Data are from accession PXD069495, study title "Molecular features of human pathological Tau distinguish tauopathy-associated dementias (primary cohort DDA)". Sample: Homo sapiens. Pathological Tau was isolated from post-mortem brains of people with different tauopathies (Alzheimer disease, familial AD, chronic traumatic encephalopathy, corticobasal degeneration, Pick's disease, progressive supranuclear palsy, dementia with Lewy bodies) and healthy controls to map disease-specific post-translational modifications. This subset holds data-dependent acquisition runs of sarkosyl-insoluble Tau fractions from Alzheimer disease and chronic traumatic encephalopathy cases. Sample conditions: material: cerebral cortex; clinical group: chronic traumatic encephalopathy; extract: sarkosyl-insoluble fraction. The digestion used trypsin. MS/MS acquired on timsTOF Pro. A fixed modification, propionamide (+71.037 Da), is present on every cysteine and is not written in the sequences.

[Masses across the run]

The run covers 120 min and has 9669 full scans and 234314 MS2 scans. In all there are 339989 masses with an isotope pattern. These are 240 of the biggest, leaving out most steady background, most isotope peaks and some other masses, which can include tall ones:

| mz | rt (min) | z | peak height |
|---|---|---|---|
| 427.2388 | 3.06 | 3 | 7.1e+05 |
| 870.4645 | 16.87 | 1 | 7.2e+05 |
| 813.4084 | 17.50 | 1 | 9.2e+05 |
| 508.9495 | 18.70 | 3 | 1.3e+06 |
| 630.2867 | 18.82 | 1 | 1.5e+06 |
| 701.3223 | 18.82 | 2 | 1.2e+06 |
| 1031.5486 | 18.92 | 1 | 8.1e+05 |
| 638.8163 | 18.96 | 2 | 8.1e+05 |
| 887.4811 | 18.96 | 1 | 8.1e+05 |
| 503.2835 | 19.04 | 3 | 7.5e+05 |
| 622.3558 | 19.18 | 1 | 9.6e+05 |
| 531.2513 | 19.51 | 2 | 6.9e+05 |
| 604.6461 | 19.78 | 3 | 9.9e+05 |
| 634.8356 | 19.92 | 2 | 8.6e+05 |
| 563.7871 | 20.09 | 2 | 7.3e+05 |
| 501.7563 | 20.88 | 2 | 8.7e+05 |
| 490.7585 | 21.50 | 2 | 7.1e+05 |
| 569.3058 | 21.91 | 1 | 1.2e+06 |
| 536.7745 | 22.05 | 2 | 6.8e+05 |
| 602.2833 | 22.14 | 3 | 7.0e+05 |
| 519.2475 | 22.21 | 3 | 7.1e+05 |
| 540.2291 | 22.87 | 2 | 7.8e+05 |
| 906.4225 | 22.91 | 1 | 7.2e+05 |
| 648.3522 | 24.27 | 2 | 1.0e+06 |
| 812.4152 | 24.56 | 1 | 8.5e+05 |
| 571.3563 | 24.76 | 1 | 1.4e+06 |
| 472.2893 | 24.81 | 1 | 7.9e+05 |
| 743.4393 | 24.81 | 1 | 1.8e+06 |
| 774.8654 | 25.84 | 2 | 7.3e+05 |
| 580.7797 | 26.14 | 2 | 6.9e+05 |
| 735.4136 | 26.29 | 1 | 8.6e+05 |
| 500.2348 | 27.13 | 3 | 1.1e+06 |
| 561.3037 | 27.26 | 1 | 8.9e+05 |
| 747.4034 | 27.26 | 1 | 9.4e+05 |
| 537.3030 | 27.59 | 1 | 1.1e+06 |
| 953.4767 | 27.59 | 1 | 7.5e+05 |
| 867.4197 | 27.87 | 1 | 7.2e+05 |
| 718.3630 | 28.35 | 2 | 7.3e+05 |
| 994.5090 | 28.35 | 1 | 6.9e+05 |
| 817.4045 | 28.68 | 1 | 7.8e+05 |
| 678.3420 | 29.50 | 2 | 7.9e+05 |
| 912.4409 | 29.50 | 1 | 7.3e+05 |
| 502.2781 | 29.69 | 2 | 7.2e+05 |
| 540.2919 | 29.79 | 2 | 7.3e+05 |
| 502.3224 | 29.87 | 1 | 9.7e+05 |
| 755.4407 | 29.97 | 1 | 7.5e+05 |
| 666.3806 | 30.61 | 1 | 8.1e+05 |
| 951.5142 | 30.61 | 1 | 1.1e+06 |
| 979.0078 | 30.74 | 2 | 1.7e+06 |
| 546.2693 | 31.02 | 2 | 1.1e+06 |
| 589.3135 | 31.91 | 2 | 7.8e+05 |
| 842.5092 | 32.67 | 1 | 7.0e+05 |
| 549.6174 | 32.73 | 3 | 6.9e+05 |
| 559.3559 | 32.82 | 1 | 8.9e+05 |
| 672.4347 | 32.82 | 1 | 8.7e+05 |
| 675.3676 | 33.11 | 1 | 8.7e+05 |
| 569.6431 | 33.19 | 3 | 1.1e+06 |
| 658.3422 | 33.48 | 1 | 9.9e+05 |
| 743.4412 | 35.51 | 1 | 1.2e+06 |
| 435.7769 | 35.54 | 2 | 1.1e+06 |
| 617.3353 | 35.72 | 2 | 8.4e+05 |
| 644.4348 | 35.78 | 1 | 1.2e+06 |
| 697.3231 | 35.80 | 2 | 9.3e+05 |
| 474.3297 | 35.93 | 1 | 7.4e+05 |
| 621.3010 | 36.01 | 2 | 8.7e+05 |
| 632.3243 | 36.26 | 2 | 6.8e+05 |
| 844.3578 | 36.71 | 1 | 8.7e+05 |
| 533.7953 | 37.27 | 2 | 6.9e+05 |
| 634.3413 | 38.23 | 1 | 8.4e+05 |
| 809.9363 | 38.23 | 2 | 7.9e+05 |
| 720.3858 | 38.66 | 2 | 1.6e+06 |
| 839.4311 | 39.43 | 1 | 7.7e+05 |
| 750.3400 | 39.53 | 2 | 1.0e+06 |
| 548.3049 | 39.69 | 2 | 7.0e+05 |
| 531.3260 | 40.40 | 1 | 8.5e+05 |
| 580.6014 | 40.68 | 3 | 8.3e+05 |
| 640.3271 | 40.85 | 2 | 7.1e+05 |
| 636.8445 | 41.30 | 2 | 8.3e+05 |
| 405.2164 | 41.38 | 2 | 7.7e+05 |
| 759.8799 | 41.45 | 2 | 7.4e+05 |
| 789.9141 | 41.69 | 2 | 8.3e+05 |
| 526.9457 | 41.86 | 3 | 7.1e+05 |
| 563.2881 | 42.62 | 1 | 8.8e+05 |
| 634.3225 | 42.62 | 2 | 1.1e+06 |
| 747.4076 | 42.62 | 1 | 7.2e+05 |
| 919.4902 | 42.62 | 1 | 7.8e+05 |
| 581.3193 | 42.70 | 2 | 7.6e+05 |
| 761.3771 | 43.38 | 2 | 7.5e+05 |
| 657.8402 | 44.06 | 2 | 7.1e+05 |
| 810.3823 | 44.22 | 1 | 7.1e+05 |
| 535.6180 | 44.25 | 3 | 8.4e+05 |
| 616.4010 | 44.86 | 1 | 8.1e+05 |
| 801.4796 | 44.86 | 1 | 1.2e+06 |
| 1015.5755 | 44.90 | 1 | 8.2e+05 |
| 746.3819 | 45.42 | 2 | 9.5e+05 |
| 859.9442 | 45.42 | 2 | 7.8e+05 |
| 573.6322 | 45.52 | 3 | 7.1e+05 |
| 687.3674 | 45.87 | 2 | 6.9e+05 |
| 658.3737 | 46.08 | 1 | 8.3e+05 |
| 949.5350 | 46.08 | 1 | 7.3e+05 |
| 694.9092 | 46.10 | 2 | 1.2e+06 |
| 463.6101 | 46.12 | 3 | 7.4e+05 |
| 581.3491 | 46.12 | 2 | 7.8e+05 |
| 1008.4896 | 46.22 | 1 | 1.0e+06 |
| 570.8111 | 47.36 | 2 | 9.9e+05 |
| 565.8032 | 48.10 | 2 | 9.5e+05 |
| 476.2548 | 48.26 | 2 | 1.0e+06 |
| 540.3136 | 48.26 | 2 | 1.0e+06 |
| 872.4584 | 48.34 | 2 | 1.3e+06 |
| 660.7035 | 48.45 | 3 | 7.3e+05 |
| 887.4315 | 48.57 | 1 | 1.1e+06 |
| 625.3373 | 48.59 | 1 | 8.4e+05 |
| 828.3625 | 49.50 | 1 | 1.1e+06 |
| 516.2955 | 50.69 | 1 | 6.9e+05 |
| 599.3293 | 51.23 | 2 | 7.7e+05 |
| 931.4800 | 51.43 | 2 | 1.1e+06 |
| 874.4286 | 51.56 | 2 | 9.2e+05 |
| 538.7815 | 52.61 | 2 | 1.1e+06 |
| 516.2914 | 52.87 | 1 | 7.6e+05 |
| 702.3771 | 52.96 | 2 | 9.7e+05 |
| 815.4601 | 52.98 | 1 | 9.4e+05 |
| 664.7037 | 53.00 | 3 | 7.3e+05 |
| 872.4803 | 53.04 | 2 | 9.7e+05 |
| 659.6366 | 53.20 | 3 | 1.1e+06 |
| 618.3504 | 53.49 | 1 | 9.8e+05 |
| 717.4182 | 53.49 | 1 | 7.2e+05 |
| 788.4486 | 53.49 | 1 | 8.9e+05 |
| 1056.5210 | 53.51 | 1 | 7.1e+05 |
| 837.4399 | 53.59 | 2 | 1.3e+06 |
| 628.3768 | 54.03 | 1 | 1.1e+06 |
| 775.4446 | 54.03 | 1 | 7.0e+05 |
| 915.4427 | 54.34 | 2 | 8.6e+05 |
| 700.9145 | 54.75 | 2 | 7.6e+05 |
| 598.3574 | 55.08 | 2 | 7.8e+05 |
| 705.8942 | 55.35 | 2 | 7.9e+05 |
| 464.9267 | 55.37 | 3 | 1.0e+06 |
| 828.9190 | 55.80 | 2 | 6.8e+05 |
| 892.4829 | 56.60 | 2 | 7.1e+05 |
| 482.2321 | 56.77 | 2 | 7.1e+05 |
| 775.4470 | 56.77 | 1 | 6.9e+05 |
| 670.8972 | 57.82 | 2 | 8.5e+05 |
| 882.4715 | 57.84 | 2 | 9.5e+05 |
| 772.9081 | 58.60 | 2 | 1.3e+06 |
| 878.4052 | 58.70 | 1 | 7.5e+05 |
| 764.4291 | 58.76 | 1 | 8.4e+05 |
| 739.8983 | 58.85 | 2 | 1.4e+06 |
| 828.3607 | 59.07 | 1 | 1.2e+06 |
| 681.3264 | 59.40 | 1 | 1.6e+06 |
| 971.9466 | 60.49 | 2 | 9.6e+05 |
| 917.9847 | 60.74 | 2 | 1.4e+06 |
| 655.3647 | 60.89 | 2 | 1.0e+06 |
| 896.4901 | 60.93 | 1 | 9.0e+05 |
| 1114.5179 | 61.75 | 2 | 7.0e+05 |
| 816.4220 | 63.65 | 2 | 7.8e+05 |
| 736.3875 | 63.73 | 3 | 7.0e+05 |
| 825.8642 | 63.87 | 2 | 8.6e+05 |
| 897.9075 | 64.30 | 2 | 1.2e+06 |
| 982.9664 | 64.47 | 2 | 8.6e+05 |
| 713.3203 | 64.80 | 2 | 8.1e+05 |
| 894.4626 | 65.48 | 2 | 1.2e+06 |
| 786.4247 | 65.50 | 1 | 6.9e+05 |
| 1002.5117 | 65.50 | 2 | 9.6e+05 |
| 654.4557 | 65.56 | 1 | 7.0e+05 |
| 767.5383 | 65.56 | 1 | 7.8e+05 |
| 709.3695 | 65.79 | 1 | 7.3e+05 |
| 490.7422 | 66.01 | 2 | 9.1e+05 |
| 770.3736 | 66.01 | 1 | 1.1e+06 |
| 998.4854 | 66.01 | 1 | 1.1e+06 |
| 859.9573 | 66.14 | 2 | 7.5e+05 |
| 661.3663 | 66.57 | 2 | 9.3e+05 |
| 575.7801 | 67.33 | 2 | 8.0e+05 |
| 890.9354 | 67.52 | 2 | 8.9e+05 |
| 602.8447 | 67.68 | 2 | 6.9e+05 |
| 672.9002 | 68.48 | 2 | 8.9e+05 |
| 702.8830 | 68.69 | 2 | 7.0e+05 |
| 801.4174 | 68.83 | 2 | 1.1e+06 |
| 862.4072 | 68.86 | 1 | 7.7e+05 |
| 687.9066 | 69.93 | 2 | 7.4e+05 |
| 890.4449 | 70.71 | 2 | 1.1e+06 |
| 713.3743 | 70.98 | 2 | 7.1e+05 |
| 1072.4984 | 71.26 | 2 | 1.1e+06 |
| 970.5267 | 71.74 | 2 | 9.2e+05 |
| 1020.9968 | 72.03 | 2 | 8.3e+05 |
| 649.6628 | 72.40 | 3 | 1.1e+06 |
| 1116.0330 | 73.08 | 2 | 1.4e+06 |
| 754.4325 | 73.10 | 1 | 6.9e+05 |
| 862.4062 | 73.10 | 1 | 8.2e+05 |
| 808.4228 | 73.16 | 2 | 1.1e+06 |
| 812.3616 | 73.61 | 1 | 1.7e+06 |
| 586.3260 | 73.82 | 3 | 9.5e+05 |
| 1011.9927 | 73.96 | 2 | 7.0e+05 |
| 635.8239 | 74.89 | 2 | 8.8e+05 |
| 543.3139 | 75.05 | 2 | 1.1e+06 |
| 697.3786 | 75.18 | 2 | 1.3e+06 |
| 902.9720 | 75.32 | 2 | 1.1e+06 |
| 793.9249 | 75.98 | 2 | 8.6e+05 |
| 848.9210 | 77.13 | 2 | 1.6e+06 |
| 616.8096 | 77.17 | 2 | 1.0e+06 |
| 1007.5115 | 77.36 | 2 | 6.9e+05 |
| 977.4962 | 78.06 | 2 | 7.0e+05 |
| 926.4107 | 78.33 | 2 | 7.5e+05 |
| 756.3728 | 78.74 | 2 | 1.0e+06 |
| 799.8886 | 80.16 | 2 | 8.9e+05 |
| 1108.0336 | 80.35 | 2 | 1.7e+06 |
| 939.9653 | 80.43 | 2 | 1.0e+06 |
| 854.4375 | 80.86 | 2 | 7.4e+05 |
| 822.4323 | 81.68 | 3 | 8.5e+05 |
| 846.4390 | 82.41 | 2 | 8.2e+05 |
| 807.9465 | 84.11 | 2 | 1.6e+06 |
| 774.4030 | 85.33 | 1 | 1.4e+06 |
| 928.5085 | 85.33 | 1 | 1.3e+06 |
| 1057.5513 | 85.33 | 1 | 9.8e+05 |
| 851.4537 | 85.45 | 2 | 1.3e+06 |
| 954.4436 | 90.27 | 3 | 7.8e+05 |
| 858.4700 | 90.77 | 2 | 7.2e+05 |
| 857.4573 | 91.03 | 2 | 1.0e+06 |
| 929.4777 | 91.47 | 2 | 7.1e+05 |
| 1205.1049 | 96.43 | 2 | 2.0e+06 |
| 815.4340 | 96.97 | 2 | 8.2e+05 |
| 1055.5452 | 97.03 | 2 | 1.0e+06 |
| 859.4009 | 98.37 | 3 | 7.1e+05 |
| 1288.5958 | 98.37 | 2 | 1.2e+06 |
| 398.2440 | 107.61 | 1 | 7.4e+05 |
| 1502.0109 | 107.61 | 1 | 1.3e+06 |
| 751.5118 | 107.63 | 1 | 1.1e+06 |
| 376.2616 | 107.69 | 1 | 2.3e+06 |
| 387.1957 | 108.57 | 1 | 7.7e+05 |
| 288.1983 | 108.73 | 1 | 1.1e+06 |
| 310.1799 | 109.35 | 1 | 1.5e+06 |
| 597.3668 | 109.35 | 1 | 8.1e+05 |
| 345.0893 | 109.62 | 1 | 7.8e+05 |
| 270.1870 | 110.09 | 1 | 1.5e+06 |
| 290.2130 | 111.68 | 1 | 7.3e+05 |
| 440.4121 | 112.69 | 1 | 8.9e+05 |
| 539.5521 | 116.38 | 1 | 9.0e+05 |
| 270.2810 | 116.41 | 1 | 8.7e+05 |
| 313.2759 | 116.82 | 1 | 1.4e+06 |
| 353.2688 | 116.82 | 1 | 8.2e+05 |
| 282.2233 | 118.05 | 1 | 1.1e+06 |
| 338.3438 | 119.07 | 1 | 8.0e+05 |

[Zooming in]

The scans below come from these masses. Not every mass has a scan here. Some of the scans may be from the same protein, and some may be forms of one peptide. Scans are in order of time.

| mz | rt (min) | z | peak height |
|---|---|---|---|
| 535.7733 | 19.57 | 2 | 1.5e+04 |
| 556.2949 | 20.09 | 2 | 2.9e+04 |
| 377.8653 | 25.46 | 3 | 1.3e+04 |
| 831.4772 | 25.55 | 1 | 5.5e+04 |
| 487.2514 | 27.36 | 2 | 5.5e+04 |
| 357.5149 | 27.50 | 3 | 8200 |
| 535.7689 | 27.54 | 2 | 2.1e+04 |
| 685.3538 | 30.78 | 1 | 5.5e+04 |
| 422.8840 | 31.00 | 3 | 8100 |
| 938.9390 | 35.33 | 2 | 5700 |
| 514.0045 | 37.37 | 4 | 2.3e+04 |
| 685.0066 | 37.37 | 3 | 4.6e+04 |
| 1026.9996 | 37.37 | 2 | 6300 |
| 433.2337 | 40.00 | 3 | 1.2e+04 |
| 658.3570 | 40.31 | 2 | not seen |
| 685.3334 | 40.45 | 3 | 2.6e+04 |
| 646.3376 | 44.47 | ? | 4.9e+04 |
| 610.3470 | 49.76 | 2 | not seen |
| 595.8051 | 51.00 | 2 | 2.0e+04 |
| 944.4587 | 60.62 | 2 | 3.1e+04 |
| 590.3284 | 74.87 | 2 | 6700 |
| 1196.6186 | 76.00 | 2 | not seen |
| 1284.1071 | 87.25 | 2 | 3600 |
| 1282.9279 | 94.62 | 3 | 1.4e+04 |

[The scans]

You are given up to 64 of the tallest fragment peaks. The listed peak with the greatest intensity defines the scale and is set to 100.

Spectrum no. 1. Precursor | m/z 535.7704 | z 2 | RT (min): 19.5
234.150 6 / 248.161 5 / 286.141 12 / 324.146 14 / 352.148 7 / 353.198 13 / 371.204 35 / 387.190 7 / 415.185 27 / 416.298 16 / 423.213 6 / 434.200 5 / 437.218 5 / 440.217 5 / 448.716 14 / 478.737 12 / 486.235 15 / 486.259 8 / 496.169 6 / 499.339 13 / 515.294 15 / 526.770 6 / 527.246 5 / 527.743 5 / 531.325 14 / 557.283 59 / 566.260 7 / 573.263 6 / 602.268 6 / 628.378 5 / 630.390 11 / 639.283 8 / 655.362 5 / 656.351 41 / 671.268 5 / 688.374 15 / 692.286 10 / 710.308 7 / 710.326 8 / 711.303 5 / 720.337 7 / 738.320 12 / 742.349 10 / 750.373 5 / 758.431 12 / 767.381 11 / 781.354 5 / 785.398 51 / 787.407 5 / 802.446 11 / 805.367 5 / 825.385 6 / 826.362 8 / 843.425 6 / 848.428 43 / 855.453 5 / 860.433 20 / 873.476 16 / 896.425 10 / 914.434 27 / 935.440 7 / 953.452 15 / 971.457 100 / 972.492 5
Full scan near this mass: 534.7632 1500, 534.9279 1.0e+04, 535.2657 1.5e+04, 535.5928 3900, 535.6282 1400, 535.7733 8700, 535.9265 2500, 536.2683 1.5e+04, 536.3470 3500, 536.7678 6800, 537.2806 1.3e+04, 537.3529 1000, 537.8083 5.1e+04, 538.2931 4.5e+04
Interpreted peaks: 234.15 (y2), 286.14 (b3), 324.15 (internal WH), 353.20 (y3-H2O), 371.20 (y3), 387.19 (a4), 415.19 (b4), 423.21 (internal VWH), 448.72 (y7-H2O²⁺), 486.24 (y8²⁺), 526.77 (precursor-H2O²⁺), 527.25 (precursor-NH3²⁺), 527.74 (precursor-NH3²⁺ M+1), 557.28 (y4), 656.35 (y5), 767.38 (y6-H2O), 785.40 (y6), 896.43 (y7-H2O), 914.43 (y7), 953.45 (y8-H2O), 971.46 (y8)
Peptide call: VGEEVWHSK
How sure: 0.99
Source protein: Neural cell adhesion molecule 1 (NCAM1, P13591)

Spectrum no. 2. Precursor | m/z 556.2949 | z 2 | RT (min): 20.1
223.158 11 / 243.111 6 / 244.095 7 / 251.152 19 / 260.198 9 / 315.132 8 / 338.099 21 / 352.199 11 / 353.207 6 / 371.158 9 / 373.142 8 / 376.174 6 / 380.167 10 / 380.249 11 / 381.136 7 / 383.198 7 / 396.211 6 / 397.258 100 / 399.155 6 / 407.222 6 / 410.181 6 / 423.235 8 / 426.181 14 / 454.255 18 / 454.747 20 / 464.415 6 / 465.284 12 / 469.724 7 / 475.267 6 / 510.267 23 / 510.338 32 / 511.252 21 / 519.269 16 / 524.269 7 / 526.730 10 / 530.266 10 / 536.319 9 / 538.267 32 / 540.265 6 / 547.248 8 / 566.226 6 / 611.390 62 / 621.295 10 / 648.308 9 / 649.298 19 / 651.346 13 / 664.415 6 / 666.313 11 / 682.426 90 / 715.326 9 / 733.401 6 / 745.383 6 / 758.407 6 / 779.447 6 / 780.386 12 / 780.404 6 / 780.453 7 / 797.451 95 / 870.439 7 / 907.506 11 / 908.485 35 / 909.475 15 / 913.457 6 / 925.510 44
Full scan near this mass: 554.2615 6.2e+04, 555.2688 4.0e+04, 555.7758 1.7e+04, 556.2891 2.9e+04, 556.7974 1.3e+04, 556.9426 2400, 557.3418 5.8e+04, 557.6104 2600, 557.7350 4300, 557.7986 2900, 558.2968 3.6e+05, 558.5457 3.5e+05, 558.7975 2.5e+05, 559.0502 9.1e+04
Interpreted peaks: 223.16 (internal IH-CO), 244.10 (internal QD), 251.15 (internal IH), 260.20 (y2), 315.13 (b3), 352.20 (internal TIH), 397.26 (y3), 423.24 (internal ATIH), 454.26 (y8-H2O²⁺), 454.75 (y8-NH3²⁺), 465.28 (internal TIHL), 510.34 (y4), 519.27 (y9-NH3²⁺), 611.39 (y5), 664.42 (y6-H2O), 682.43 (y6), 715.33 (b7), 779.45 (y7-H2O), 797.45 (y7), 907.51 (y8-H2O), 908.49 (y8-NH3), 925.51 (y8)
Peptide call: GEQDATIHLK
How sure: 0.99
Source protein: Neural cell adhesion molecule 1 (NCAM1, P13591)

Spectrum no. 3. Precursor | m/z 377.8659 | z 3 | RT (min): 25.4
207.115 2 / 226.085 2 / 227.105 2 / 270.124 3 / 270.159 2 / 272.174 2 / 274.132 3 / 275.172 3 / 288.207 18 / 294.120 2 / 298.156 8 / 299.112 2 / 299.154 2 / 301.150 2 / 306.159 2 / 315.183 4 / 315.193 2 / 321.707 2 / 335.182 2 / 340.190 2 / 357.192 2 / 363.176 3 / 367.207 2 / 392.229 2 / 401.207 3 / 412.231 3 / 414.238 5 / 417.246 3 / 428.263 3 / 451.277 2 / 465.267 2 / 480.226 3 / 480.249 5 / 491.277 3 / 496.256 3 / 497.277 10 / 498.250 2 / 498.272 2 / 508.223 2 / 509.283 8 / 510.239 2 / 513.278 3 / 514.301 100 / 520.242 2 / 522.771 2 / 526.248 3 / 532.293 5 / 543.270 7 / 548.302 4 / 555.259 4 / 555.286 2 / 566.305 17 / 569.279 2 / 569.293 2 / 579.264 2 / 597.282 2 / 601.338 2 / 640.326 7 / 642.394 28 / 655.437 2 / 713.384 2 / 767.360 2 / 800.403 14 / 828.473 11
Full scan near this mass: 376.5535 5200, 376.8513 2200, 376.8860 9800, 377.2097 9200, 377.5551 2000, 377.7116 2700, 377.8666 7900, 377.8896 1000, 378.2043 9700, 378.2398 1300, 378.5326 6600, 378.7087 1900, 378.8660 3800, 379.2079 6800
Interpreted peaks: 227.11 (internal PE), 288.21 (y2), 315.18 (internal WK), 321.71 (y5²⁺), 417.25 (y3), 497.28 (y4-NH3), 514.30 (y4), 522.77 (y8²⁺), 642.39 (y5), 828.47 (y6)
Peptide call: SSEWKPEIR
How sure: 0.99
Source protein: Neural cell adhesion molecule 1 (NCAM1, P13591)

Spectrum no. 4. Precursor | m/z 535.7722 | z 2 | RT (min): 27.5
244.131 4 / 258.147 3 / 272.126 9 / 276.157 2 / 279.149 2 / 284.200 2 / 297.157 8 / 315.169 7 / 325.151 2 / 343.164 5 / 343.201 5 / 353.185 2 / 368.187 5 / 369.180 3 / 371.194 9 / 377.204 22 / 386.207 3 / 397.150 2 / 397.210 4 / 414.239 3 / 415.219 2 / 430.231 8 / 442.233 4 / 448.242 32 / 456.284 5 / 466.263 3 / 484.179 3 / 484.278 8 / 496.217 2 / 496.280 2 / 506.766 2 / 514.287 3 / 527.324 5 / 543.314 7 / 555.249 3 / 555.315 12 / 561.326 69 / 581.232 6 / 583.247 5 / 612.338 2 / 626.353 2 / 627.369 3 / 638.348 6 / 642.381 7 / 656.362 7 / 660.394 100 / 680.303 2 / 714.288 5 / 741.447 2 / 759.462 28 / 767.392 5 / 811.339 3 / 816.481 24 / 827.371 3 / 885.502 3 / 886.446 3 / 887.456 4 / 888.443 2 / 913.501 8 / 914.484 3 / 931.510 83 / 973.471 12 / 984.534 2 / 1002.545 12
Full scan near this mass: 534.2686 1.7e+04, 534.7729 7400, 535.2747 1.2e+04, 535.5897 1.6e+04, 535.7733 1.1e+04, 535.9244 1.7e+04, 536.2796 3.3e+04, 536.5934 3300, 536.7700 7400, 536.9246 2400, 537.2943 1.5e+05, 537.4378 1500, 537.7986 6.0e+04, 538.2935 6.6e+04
Interpreted peaks: 415.22 (y7²⁺), 581.23 (b6), 627.37 (y5), 680.30 (b7), 811.34 (b8), 886.45 (y8), 887.46 (y8 M+1), 973.47 (y9)
Peptide call: PSGSDHVMLK
How sure: 0.90
Source protein: Neural cell adhesion molecule 1 (NCAM1, P13591)

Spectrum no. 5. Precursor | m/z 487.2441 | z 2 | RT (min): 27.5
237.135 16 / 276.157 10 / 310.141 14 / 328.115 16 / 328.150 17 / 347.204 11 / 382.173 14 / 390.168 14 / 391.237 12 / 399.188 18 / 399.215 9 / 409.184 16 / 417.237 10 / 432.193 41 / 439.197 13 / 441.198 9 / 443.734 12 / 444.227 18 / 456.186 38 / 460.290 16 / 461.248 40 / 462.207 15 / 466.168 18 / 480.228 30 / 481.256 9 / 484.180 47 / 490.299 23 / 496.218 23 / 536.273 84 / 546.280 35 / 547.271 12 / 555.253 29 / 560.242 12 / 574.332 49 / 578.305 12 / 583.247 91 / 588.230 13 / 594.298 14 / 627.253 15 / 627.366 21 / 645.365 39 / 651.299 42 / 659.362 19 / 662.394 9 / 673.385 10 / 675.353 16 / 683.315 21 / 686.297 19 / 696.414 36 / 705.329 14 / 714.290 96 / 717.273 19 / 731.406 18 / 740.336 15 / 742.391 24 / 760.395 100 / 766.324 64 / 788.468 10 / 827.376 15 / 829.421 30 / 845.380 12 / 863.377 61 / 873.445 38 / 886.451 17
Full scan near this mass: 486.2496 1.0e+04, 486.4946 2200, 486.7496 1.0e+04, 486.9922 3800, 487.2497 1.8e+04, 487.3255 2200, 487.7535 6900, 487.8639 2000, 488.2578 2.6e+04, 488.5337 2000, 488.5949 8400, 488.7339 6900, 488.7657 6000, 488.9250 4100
Relative to scan 4, this peptide measures about 97.06 Da lighter. Shared peaks include scan 4's y5 and y8. Moved by the same mass: scan 4's b6 to 484.18 (b5 here), b7 to 583.25 (b6 here), b8 to 714.29 (b7 here).
Interpreted peaks: 391.24 (y3), 439.20 (internal SDHV), 443.73 (y8²⁺), 456.19 (a5), 466.17 (b5-H2O), 481.26 (internal HVML), 484.18 (b5), 490.30 (y4), 555.25 (a6), 583.25 (b6), 627.37 (y5), 686.30 (a7), 714.29 (b7), 742.39 (y6), 827.38 (b8), 829.42 (y7), 886.45 (y8)
Peptide call: SGSDHVMLK
How sure: 0.99
Source protein: Neural cell adhesion molecule 1 (NCAM1, P13591)

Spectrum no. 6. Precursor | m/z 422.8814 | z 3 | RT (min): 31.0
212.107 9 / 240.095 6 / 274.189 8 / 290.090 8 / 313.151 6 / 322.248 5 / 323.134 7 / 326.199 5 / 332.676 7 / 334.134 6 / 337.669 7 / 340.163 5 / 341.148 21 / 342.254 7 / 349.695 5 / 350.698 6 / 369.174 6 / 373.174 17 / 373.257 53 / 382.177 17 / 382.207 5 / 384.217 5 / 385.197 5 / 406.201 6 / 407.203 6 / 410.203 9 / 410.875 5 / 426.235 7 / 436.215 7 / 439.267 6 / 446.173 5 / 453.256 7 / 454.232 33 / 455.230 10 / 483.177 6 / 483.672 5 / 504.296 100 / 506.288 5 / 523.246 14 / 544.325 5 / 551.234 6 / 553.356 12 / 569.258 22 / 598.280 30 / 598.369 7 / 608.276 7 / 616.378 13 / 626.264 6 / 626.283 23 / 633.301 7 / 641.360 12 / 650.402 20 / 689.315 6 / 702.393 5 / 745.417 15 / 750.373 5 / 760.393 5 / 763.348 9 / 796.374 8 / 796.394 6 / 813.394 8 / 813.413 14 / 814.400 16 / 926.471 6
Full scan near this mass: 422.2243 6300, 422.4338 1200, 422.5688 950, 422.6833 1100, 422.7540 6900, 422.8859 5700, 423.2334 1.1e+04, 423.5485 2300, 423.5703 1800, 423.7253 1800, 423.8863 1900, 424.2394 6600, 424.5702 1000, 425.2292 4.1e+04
Interpreted peaks: 240.10 (b2-H2O), 274.19 (y2), 313.15 (a3), 323.13 (b3-H2O), 341.15 (b3), 349.70 (y6²⁺), 373.17 (b7-H2O²⁺), 373.26 (y3), 382.18 (b7²⁺), 407.20 (y7²⁺), 426.24 (a4), 436.22 (b4-H2O), 454.23 (b4), 455.23 (y8-NH3²⁺), 504.30 (y4), 569.26 (b5), 608.28 (b6-H2O), 626.28 (b6), 641.36 (y5), 763.35 (b7), 796.37 (y7-NH3), 813.41 (y7)
Peptide call: QET[Dehydrated]LDGHMVVR
How sure: 0.60
Other possibilities: QE[Dehydrated]TLDGHMVVR - 0.30
Source protein: Neural cell adhesion molecule 1 (NCAM1, P13591)

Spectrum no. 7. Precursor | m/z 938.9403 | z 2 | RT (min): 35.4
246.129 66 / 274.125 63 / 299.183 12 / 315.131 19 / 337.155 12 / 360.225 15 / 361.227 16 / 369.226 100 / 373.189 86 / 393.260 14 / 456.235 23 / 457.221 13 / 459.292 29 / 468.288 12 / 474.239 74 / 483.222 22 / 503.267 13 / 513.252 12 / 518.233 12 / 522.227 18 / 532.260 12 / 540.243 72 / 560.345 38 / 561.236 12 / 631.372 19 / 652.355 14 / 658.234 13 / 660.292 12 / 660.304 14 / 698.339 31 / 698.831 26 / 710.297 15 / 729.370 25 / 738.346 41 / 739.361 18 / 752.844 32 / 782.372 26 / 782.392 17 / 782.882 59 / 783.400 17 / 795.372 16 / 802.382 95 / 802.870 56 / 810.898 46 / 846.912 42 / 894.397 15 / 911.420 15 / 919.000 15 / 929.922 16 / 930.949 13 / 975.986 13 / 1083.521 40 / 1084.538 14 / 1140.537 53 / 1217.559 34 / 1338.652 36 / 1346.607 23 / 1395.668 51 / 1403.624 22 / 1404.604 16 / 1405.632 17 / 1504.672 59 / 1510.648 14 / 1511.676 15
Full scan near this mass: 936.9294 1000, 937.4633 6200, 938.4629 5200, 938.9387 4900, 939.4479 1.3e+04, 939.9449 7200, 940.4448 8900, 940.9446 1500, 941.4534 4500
Interpreted peaks: 246.13 (a2), 274.13 (b2), 360.23 (y3), 373.19 (b3), 456.24 (b4-H2O), 459.29 (y4), 474.24 (b4), 513.25 (b5-H2O), 560.35 (y5), 631.37 (y6), 660.30 (b6), 752.84 (y15²⁺), 802.38 (y16²⁺), 929.92 (precursor-H2O²⁺), 1084.54 (y11-H2O), 1217.56 (y12), 1346.61 (y13), 1403.62 (y14), 1504.67 (y15)
Peptide call: CVVTGEDGS[Dehydrated]ESEATVNVK
How sure: 0.20
Other possibilities: CVVTGEDGSES[Dehydrated]EATVNVK - 0.20; CVVTGED[Dehydrated]GSESEATVNVK - 0.15; CVVTGEDGSE[Dehydrated]SEATVNVK - 0.15; other - 0.30
Source protein: Neural cell adhesion molecule 1 (NCAM1, P13591), if the peptide is right

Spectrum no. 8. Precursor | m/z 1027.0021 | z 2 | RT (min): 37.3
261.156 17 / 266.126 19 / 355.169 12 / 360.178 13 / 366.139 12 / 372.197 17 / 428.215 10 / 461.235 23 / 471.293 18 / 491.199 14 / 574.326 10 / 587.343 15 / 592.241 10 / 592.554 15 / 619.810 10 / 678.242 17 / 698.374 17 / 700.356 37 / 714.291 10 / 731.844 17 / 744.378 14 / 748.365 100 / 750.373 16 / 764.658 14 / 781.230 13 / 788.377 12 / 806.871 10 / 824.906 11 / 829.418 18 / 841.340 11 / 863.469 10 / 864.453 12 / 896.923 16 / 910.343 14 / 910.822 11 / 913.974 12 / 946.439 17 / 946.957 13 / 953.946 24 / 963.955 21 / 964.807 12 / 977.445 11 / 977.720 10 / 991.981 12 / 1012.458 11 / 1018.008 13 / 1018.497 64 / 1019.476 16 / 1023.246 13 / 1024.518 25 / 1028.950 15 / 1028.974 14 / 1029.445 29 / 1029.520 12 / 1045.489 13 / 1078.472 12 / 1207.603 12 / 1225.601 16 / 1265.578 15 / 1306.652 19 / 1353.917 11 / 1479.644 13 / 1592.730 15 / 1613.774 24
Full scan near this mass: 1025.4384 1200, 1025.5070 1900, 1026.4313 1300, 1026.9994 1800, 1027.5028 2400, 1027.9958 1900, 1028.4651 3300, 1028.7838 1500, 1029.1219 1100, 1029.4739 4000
Interpreted peaks: 261.16 (y2), 428.22 (internal IAEN), 461.24 (y4), 471.29 (b4), 574.33 (y5), 700.36 (b6), 748.37 (y6), 788.38 (b13-NH3²⁺), 896.92 (b15²⁺), 953.95 (b16²⁺), 1012.46 (b9-NH3), 1018.01 (precursor-H2O²⁺), 1018.50 (precursor-NH3²⁺), 1024.52 (y8)
Peptide call: KVDKNDEAEYICIAENK
How sure: 0.99
Source protein: Neural cell adhesion molecule 1 (NCAM1, P13591)

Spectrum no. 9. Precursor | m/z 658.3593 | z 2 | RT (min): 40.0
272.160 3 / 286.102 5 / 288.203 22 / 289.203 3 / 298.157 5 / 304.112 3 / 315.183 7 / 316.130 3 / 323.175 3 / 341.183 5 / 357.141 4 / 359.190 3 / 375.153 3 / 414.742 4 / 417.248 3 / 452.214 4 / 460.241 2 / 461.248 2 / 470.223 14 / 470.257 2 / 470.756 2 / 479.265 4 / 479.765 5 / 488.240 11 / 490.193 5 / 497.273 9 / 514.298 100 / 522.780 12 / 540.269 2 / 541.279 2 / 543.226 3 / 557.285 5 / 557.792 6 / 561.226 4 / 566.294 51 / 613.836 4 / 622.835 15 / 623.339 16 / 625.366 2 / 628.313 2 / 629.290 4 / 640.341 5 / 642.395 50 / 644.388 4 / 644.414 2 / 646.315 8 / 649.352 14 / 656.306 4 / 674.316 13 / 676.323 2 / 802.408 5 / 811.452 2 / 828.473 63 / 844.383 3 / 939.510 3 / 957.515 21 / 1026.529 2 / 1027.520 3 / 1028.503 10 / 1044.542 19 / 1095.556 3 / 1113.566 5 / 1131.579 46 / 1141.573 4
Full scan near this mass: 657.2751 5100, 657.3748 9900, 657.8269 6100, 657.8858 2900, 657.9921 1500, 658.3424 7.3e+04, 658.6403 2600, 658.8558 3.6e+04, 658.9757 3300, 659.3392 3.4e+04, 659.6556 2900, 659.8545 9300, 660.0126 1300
Relative to scan 3, the neutral mass is about 184.13 Da heavier. The peaks in common include scan 3's y2, y3, y4, y5, y6 and y8²⁺.
Interpreted peaks: 272.16 (b3), 286.10 (internal SSE-H2O), 288.20 (y2), 304.11 (internal SSE), 315.18 (internal WK), 316.13 (internal EW), 341.18 (b4-H2O), 359.19 (b4), 414.74 (y6²⁺), 417.25 (y3), 460.24 (a5), 470.22 (b5-H2O), 470.26 (y7-H2O²⁺), 470.76 (y7-H2O²⁺ M+1), 479.27 (y7²⁺), 488.24 (b5), 490.19 (internal SSEW), 497.27 (y4-NH3), 514.30 (y4), 522.78 (y8²⁺), 541.28 (internal EWKP), 557.29 (y9-H2O²⁺), 557.79 (y9-H2O²⁺ M+1), 566.29 (y9²⁺), 613.84 (y10-H2O²⁺), 622.84 (y10²⁺), 623.34 (y10²⁺ M+1), 625.37 (y5-NH3), 642.40 (y5), 646.32 (a6), 649.35 (precursor-H2O²⁺), 656.31 (b6-H2O), 674.32 (b6), 802.41 (b7), 811.45 (y6-NH3), 828.47 (y6), 939.51 (y7-H2O), 957.52 (y7), 1026.53 (y8-H2O), 1027.52 (y8-NH3), 1028.50 (b9), 1044.54 (y8), 1113.57 (y9-H2O), 1131.58 (y9), 1141.57 (b10)
Peptide call: ALSSEWKPEIR
How sure: 0.99
Source protein: Neural cell adhesion molecule 1 (NCAM1, P13591)

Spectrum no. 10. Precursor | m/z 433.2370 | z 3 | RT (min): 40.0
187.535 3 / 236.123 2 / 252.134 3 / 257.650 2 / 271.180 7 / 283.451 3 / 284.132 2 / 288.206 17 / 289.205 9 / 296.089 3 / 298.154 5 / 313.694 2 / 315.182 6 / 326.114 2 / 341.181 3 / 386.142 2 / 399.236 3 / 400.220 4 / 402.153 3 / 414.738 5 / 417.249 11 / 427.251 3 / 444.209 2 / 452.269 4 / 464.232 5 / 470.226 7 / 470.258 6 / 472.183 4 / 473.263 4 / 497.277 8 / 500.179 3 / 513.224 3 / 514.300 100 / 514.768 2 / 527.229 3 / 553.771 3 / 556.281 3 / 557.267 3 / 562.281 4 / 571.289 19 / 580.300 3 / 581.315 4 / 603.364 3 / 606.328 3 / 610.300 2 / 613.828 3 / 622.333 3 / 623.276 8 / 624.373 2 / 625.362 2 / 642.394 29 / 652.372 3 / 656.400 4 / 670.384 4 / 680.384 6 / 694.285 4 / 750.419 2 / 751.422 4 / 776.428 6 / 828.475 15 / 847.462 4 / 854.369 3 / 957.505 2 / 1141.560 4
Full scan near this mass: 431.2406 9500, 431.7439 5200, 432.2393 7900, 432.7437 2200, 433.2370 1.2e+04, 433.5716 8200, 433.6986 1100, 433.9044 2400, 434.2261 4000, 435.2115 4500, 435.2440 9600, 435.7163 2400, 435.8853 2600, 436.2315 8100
Against scan 9, the neutral mass is about 18.01 Da lighter. Recurring here: scan 9's y2, y3, y4, y5, y6 and y6²⁺. Shifted by that mass, divided by the ion's charge: scan 9's b5 to 470.23, y7²⁺ to 470.26, y10²⁺ to 613.83.
Interpreted peaks: 257.65 (y4²⁺), 271.18 (y2-NH3), 288.21 (y2), 315.18 (internal WK), 341.18 (b4-H2O), 399.24 (y3-H2O), 400.22 (y3-NH3), 414.74 (y6²⁺), 417.25 (y3), 470.23 (b5), 470.26 (y7²⁺), 472.18 (internal SSE[Dehydrated]W), 497.28 (y4-NH3), 514.30 (y4), 553.77 (b10-NH3²⁺), 613.83 (y10²⁺), 624.37 (y5-H2O), 625.36 (y5-NH3), 642.39 (y5), 828.48 (y6)
Peptide call: ALSSE[Dehydrated]WKPEIR
How sure: 0.65
Other possibilities: ALS[Dehydrated]SEWKPEIR - 0.10; ALSS[Dehydrated]EWKPEIR - 0.10
Source protein: Neural cell adhesion molecule 1 (NCAM1, P13591)

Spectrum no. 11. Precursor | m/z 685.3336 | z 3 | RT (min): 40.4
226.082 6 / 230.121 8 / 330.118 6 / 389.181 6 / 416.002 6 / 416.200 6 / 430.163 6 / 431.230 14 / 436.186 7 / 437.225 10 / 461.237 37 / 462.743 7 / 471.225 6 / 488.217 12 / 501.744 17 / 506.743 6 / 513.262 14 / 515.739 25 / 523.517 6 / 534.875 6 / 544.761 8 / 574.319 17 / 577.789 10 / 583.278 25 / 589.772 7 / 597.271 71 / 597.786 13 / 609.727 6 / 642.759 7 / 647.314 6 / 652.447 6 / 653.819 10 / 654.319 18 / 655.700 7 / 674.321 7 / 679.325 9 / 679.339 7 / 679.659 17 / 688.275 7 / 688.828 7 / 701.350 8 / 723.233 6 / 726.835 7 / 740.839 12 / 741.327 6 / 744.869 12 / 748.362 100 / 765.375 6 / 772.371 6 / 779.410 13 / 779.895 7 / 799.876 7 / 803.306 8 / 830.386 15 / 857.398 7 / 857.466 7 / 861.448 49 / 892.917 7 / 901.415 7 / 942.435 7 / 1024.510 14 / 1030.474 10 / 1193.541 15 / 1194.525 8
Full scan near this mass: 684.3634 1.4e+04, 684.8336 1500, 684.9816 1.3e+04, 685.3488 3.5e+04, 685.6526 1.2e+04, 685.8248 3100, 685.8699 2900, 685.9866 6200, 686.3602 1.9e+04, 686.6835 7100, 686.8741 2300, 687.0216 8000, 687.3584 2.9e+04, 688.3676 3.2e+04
Against scan 8, the neutral mass is about 0.99 Da heavier. Shared peaks include scan 8's y4, y5, y6 and y8. Moved by the same mass: scan 8's b6 to 701.35.
Interpreted peaks: 431.23 (y7²⁺), 461.24 (y4), 488.22 (internal CIAE), 506.74 (b9-H2O²⁺), 515.74 (b9²⁺), 574.32 (y5), 597.27 (b10²⁺), 653.82 (b11²⁺), 679.33 (precursor-H2O³⁺), 679.66 (precursor-NH3³⁺), 701.35 (b6), 740.84 (b12²⁺), 748.36 (y6), 830.39 (b7), 861.45 (y7), 901.42 (b8), 1024.51 (y8), 1030.47 (b9), 1193.54 (b10)
Peptide call: KVDKN[Deamidated]DEAEYICIAENK
How sure: 0.85
Other possibilities: other - 0.15
Source protein: Neural cell adhesion molecule 1 (NCAM1, P13591)

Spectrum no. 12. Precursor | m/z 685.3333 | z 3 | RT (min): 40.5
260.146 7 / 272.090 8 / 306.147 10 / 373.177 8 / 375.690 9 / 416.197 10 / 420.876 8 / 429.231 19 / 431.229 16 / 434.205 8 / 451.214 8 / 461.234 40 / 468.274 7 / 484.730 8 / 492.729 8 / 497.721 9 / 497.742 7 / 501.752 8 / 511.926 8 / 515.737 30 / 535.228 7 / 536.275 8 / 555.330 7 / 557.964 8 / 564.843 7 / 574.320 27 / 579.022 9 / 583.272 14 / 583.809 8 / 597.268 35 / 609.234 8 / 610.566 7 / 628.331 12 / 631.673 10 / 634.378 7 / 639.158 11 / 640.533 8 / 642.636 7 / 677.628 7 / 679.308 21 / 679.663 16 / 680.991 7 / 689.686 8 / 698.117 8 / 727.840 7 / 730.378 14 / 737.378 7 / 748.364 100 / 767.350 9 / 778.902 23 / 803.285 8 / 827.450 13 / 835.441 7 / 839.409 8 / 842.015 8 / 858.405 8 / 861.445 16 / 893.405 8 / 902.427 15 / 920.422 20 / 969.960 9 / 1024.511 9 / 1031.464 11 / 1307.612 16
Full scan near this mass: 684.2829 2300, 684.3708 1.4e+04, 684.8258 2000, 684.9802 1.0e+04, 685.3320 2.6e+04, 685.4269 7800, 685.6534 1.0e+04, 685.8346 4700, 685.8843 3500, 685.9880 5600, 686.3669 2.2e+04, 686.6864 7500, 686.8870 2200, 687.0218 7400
The same precursor as scan 11 and at about the same time. The peaks in common include scan 11's b9²⁺, b10²⁺, y4, y5, y6, y7, y7²⁺ and y8.
Interpreted peaks: 431.23 (y7²⁺), 451.21 (b8²⁺), 461.23 (y4), 515.74 (b9²⁺), 574.32 (y5), 597.27 (b10²⁺), 748.36 (y6), 861.45 (y7), 1024.51 (y8)
Peptide call: KVDKN[Deamidated]DEAEYICIAENK
How sure: 0.80
Other possibilities: other - 0.20
Source protein: Neural cell adhesion molecule 1 (NCAM1, P13591), if the peptide is right

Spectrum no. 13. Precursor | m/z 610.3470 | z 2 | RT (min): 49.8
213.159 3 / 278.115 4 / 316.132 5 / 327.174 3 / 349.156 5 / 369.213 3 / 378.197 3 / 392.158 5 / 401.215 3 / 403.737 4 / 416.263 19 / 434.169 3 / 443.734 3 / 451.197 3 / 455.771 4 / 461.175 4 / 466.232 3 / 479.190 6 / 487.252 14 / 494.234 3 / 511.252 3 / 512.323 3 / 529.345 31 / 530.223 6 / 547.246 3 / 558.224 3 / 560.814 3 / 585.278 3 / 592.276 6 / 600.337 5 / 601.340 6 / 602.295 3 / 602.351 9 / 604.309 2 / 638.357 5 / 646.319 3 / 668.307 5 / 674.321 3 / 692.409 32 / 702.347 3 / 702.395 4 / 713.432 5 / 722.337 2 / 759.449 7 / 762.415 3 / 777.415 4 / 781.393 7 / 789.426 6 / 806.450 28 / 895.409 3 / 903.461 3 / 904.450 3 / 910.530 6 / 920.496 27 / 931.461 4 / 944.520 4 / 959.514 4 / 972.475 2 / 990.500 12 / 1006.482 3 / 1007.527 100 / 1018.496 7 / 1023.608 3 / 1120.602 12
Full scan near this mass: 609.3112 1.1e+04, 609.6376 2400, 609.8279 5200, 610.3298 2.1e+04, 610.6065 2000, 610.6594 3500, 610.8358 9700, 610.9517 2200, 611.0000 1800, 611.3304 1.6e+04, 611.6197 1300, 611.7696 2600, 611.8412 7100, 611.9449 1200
Interpreted peaks: 213.16 (b2), 278.12 (internal NY), 392.16 (internal NNY), 403.74 (y6²⁺), 416.26 (y3), 479.19 (internal SNNY), 511.25 (b5-NH3), 512.32 (y4-NH3), 529.35 (y4), 560.81 (y9²⁺), 601.34 (precursor-H2O²⁺), 674.32 (b6-NH3), 692.41 (y5), 789.43 (y6-NH3), 806.45 (y6), 903.46 (y7-NH3), 920.50 (y7), 990.50 (y8-NH3), 1007.53 (y8), 1120.60 (y9)
Peptide call: VLSNNYLQIR
How sure: 0.99
Source protein: Neural cell adhesion molecule 1 (NCAM1, P13591)

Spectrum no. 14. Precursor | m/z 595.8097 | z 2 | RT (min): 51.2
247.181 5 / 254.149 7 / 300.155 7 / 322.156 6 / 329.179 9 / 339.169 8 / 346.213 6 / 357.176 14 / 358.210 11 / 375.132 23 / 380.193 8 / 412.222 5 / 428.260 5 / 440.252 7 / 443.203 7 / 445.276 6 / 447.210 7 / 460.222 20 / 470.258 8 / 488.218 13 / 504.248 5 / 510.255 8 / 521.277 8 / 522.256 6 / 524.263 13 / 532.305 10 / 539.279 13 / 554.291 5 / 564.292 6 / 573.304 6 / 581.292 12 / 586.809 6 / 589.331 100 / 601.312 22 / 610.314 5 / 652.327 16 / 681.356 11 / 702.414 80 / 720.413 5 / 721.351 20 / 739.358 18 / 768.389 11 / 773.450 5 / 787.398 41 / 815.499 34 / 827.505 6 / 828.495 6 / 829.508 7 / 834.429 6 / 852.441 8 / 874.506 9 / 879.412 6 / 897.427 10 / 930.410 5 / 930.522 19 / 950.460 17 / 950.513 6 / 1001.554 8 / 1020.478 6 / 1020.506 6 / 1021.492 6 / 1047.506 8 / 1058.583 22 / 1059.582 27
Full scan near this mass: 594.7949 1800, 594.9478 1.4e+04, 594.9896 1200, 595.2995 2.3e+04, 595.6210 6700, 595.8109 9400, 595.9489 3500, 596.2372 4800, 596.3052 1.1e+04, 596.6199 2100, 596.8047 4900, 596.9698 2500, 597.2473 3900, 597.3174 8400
Interpreted peaks: 254.15 (internal IS[Dehydrated]A), 300.16 (internal LGE), 329.18 (a4), 339.17 (b4-H2O), 357.18 (b4), 470.26 (b5), 510.26 (y4), 521.28 (b6-H2O), 539.28 (b6), 581.29 (y5), 586.81 (precursor-H2O²⁺), 610.31 (b7), 652.33 (y6), 681.36 (b8), 721.35 (y7), 768.39 (b9), 834.43 (y8), 879.41 (b10-H2O), 897.43 (b10), 1020.51 (y10)
Peptide call: GLGEIS[Dehydrated]AASEFK
How sure: 0.80
Other possibilities: GLGE[Dehydrated]ISAASEFK - 0.10
Source protein: Neural cell adhesion molecule 1 (NCAM1, P13591)

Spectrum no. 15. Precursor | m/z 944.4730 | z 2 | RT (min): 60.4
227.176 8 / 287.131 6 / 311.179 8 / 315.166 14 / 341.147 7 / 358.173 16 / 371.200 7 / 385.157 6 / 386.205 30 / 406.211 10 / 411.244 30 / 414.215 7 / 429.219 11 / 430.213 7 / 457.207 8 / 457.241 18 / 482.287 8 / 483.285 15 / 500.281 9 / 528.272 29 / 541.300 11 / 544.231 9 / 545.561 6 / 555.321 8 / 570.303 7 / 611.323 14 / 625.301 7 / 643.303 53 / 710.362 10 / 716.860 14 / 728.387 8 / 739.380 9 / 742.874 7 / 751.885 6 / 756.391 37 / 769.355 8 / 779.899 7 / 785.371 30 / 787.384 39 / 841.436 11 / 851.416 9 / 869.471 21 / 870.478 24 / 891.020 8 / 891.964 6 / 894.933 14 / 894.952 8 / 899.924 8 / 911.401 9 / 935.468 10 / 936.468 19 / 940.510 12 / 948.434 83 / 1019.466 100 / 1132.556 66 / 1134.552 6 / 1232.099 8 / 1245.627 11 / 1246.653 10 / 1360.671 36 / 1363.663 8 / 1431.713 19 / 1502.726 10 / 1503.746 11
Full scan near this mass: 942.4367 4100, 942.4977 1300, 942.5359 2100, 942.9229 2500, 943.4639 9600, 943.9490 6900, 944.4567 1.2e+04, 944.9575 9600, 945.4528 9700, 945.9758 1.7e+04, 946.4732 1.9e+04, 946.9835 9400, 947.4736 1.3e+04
Interpreted peaks: 227.18 (internal LL), 315.17 (b3), 358.17 (internal SQAA), 386.21 (b4), 411.24 (y3), 457.24 (b5), 482.29 (y4), 500.28 (a6), 528.27 (b6), 611.32 (y5), 625.30 (b7-H2O), 643.30 (b7), 742.87 (y13-H2O²⁺), 751.89 (y13²⁺), 756.39 (b8), 785.37 (y6), 787.38 (y14²⁺), 851.42 (y15²⁺), 869.47 (b9), 894.93 (y16²⁺), 935.47 (precursor-H2O²⁺), 940.51 (b10), 948.43 (y7), 1019.47 (y8), 1132.56 (y9), 1245.63 (y10), 1360.67 (y11), 1431.71 (y12), 1502.73 (y13)
Peptide call: VSQAAADLLAYCEAHVR
How sure: 0.99
Source protein: Guanine nucleotide-binding protein G(I)/G(S)/G(O) subunit gamma-4 (GNG4, P50150)

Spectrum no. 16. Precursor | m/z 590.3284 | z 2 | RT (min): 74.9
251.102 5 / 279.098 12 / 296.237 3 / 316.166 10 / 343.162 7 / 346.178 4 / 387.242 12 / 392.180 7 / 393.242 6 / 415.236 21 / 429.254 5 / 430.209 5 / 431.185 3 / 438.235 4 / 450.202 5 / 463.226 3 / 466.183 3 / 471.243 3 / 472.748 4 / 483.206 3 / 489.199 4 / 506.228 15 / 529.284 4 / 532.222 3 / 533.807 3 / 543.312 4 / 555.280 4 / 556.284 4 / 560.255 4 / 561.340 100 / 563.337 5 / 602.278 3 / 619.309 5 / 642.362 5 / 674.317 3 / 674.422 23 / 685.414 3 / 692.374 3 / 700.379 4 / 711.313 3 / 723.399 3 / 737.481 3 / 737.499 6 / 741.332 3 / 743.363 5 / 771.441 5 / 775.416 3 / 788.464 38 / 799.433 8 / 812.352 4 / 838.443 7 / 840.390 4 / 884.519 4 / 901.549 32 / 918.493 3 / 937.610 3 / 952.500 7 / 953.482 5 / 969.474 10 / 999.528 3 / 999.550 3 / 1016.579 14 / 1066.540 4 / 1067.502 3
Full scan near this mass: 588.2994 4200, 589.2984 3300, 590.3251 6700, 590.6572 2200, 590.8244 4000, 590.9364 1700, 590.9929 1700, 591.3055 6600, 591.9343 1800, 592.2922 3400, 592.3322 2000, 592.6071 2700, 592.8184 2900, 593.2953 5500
Interpreted peaks: 251.10 (a2), 279.10 (b2), 316.17 (internal PAF), 343.16 (internal DLN), 392.18 (b3), 415.24 (internal PAFV), 489.20 (b4-NH3), 506.23 (b4), 561.34 (y5), 602.28 (b5-NH3), 619.31 (b5), 674.42 (y6), 771.44 (y7-NH3), 788.46 (y7), 884.52 (y8-NH3), 901.55 (y8), 999.55 (y9-NH3), 1016.58 (y9)
Peptide call: YDLNIPAFVK
How sure: 0.99
Source protein: Cytoplasmic protein NCK2 (NCK2, O43639)

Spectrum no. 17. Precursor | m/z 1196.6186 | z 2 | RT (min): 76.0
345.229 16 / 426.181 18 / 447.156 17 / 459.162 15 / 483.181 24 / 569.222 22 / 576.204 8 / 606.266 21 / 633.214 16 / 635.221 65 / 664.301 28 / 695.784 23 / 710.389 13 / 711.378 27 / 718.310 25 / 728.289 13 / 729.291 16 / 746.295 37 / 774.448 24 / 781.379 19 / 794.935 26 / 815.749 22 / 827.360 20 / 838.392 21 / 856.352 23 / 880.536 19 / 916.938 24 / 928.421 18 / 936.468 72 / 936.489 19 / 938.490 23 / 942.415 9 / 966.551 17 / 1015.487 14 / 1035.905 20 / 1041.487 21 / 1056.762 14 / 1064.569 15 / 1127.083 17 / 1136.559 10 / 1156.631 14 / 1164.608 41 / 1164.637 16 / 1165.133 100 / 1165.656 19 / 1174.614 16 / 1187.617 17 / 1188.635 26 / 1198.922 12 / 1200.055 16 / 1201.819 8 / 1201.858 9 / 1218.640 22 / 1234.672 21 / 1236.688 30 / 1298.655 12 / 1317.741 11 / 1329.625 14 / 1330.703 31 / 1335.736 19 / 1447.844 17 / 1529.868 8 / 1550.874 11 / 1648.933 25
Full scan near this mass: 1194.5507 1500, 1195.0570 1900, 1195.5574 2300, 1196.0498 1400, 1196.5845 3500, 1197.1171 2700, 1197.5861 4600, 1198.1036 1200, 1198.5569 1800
Interpreted peaks: 345.23 (y3), 447.16 (b4), 576.20 (b5), 633.21 (b6), 710.39 (y6), 718.31 (a7), 728.29 (b7-H2O), 746.30 (b7), 774.45 (y14²⁺), 827.36 (b8-H2O), 880.54 (y16²⁺), 928.42 (b9-H2O), 936.47 (y8), 1041.49 (b10-H2O), 1064.57 (y9), 1187.62 (precursor-H2O²⁺), 1234.67 (y11), 1529.87 (y14-H2O)
Peptide call: [Formyl]-EASMEGIVTIVGLKPETTYAVR
How sure: 0.40
Other possibilities: other - 0.60
Source protein: Neural cell adhesion molecule 1 (NCAM1, P13591), if the peptide is right

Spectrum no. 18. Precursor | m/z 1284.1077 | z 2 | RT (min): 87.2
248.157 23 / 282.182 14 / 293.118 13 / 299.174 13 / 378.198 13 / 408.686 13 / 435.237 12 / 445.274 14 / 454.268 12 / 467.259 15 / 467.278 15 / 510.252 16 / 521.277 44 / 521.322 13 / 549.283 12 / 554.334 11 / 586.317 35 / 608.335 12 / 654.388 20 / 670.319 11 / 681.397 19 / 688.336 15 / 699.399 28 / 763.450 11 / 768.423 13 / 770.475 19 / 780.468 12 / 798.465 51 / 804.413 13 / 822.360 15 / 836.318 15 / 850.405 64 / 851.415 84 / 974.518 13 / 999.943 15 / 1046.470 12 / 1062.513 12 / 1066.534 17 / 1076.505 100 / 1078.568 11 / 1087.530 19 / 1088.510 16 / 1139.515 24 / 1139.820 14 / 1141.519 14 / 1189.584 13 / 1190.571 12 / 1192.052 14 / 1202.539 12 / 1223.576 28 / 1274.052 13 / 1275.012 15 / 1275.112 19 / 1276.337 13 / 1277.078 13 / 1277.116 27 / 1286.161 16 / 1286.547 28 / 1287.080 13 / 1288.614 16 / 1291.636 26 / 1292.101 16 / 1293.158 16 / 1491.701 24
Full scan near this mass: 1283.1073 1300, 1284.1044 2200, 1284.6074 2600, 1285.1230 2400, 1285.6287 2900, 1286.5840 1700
Interpreted peaks: 248.16 (y2), 299.17 (b3), 467.26 (b5-H2O), 521.28 (y4), 586.32 (b6), 681.40 (b7-H2O), 699.40 (b7), 770.48 (a8), 780.47 (b8-H2O), 798.47 (b8), 850.41 (y7), 1076.51 (y9), 1087.53 (b10), 1223.58 (y10), 1275.11 (precursor-H2O²⁺), 1491.70 (b14)
Peptide call: LGQSVTLVCDAEGFPEPTMSWTK
How sure: 0.90
Source protein: Neural cell adhesion molecule 1 (NCAM1, P13591)

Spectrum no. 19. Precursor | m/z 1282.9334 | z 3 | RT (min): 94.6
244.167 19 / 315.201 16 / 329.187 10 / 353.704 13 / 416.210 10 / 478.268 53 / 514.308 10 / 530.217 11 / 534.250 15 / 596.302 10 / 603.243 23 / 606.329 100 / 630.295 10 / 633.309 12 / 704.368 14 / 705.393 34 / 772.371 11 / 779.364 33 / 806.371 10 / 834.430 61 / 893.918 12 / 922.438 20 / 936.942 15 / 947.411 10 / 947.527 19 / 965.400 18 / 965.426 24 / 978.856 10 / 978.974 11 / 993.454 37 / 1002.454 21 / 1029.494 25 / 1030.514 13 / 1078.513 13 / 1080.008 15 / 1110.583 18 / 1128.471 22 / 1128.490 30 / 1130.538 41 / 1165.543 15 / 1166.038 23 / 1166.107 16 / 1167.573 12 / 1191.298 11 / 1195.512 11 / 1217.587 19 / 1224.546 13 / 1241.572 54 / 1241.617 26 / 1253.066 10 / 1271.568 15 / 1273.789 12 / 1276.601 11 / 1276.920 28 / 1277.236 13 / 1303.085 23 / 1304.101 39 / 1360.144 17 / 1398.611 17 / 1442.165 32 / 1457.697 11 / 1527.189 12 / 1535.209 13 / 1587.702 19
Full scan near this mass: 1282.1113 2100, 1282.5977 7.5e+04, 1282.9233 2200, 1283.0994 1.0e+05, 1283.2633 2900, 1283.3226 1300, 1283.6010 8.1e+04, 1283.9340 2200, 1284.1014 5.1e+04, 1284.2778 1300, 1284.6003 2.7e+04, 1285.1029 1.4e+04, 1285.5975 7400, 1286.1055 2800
Interpreted peaks: 244.17 (y2), 315.20 (y3), 329.19 (b3), 478.27 (y4), 606.33 (y5), 705.39 (y6), 772.37 (y13²⁺), 779.36 (b7), 834.43 (y7), 893.92 (y15²⁺), 922.44 (y16²⁺), 947.41 (b9-H2O), 947.53 (y8), 965.43 (b9), 978.97 (y17²⁺), 1029.49 (y18²⁺), 1110.58 (y9), 1128.49 (b10), 1165.54 (y21²⁺), 1166.04 (y21²⁺ M+1), 1224.55 (b11-NH3), 1241.57 (b11), 1241.62 (y10), 1276.60 (precursor-H2O³⁺), 1276.92 (precursor-NH3³⁺), 1303.09 (y23²⁺), 1398.61 (b12-NH3), 1587.70 (b14)
Peptide call: SIQYTDAGEYICTASNTIGQDSQSMYLEVQYAPK via the M+1 peak
How sure: 0.60
Other possibilities: SIQYTDAGEYICTASN[Deamidated]TIGQDSQSMYLEVQYAPK - 0.25; other - 0.15
Source protein: Neural cell adhesion molecule 1 (NCAM1, P13591)

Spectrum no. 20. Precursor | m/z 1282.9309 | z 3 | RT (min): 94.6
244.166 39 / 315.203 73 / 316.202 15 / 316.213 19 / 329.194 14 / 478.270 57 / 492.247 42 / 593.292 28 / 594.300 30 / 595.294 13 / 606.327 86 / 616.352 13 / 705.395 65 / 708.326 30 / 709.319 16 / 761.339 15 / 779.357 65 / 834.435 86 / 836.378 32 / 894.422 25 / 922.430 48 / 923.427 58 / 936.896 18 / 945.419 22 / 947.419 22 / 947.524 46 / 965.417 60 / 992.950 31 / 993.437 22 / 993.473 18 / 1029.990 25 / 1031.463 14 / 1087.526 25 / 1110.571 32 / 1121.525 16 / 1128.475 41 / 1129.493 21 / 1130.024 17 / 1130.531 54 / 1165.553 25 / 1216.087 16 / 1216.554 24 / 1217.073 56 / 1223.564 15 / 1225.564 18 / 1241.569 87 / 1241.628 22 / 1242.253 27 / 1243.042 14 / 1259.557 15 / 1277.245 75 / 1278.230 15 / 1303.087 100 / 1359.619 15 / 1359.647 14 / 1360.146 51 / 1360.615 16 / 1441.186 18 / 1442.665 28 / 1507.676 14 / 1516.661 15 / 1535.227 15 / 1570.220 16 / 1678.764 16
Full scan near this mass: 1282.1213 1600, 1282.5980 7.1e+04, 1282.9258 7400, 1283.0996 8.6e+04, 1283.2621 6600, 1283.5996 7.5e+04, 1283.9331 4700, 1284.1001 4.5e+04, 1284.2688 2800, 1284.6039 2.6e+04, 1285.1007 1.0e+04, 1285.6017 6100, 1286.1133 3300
Interpreted peaks: 244.17 (y2), 315.20 (y3), 478.27 (y4), 492.25 (b4), 593.29 (b5), 594.30 (b5 M+1), 606.33 (y5), 705.40 (y6), 708.33 (b6), 761.34 (b7-H2O), 779.36 (b7), 834.44 (y7), 836.38 (b8), 922.43 (y16²⁺), 947.42 (b9-H2O), 947.52 (y8), 965.42 (b9), 1110.57 (y9), 1121.53 (y20-NH3²⁺), 1128.48 (b10), 1130.02 (y20²⁺), 1130.53 (y20²⁺ M+1), 1165.55 (y21²⁺), 1216.09 (y22²⁺), 1223.56 (b11-H2O), 1241.57 (b11), 1241.63 (y10), 1303.09 (y23²⁺), 1359.65 (y24²⁺), 1360.15 (y24²⁺ M+1), 1441.19 (y25²⁺), 1516.66 (b13)
Peptide call: SIQYTDAGEYICTASNTIGQDSQSMYLEVQYAPK via the M+1 peak
How sure: 0.90
Source protein: Neural cell adhesion molecule 1 (NCAM1, P13591)

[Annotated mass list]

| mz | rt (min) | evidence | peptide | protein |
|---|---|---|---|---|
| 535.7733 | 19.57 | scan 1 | VGEEVWHSK | NCAM1 |
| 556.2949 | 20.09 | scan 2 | GEQDATIHLK | NCAM1 |
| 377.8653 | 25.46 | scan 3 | SSEWKPEIR | NCAM1 |
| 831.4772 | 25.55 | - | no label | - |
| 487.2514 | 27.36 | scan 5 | SGSDHVMLK | NCAM1 |
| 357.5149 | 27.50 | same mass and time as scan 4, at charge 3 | PSGSDHVMLK | NCAM1 |
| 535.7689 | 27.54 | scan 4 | PSGSDHVMLK | NCAM1 |
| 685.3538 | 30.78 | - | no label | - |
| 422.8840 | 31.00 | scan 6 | QET[Dehydrated]LDGHMVVR (site uncertain) | NCAM1 |
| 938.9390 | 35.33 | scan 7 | CVVTGEDGS[Dehydrated]ESEATVNVK (only a guess) | NCAM1, if the peptide is right |
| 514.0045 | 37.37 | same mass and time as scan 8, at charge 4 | KVDKNDEAEYICIAENK | NCAM1 |
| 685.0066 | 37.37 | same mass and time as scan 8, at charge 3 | KVDKNDEAEYICIAENK | NCAM1 |
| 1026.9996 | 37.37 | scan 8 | KVDKNDEAEYICIAENK | NCAM1 |
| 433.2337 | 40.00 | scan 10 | ALSSE[Dehydrated]WKPEIR (site uncertain) | NCAM1 |
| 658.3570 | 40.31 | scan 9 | ALSSEWKPEIR | NCAM1 |
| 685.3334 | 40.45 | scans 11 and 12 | KVDKN[Deamidated]DEAEYICIAENK | NCAM1 |
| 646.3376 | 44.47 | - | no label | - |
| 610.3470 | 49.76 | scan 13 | VLSNNYLQIR | NCAM1 |
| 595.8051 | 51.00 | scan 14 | GLGEIS[Dehydrated]AASEFK (site uncertain) | NCAM1 |
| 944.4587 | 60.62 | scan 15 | VSQAAADLLAYCEAHVR | GNG4 |
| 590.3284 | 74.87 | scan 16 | YDLNIPAFVK | NCK2 |
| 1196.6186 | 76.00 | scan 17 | [Formyl]-EASMEGIVTIVGLKPETTYAVR (only a guess) | NCAM1, if the peptide is right |
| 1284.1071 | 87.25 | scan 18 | LGQSVTLVCDAEGFPEPTMSWTK | NCAM1 |
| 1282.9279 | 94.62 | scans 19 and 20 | SIQYTDAGEYICTASNTIGQDSQSMYLEVQYAPK via the M+1 peak | NCAM1 |

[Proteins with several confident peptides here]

- Scans 1, 2, 3, 4, 5, 6, 8, 9, 10, 11, 13, 14, 18, 19 and 20: 12 peptides of Neural cell adhesion molecule 1 (NCAM1, P13591). These scans cover residues 168-177, 227-249, 276-292, 294-303, 362-372, 384-417, 550-558, 593-604, 651-661 and 663-672 of its 858 residues. Scans 7, 12 and 17 may belong here too.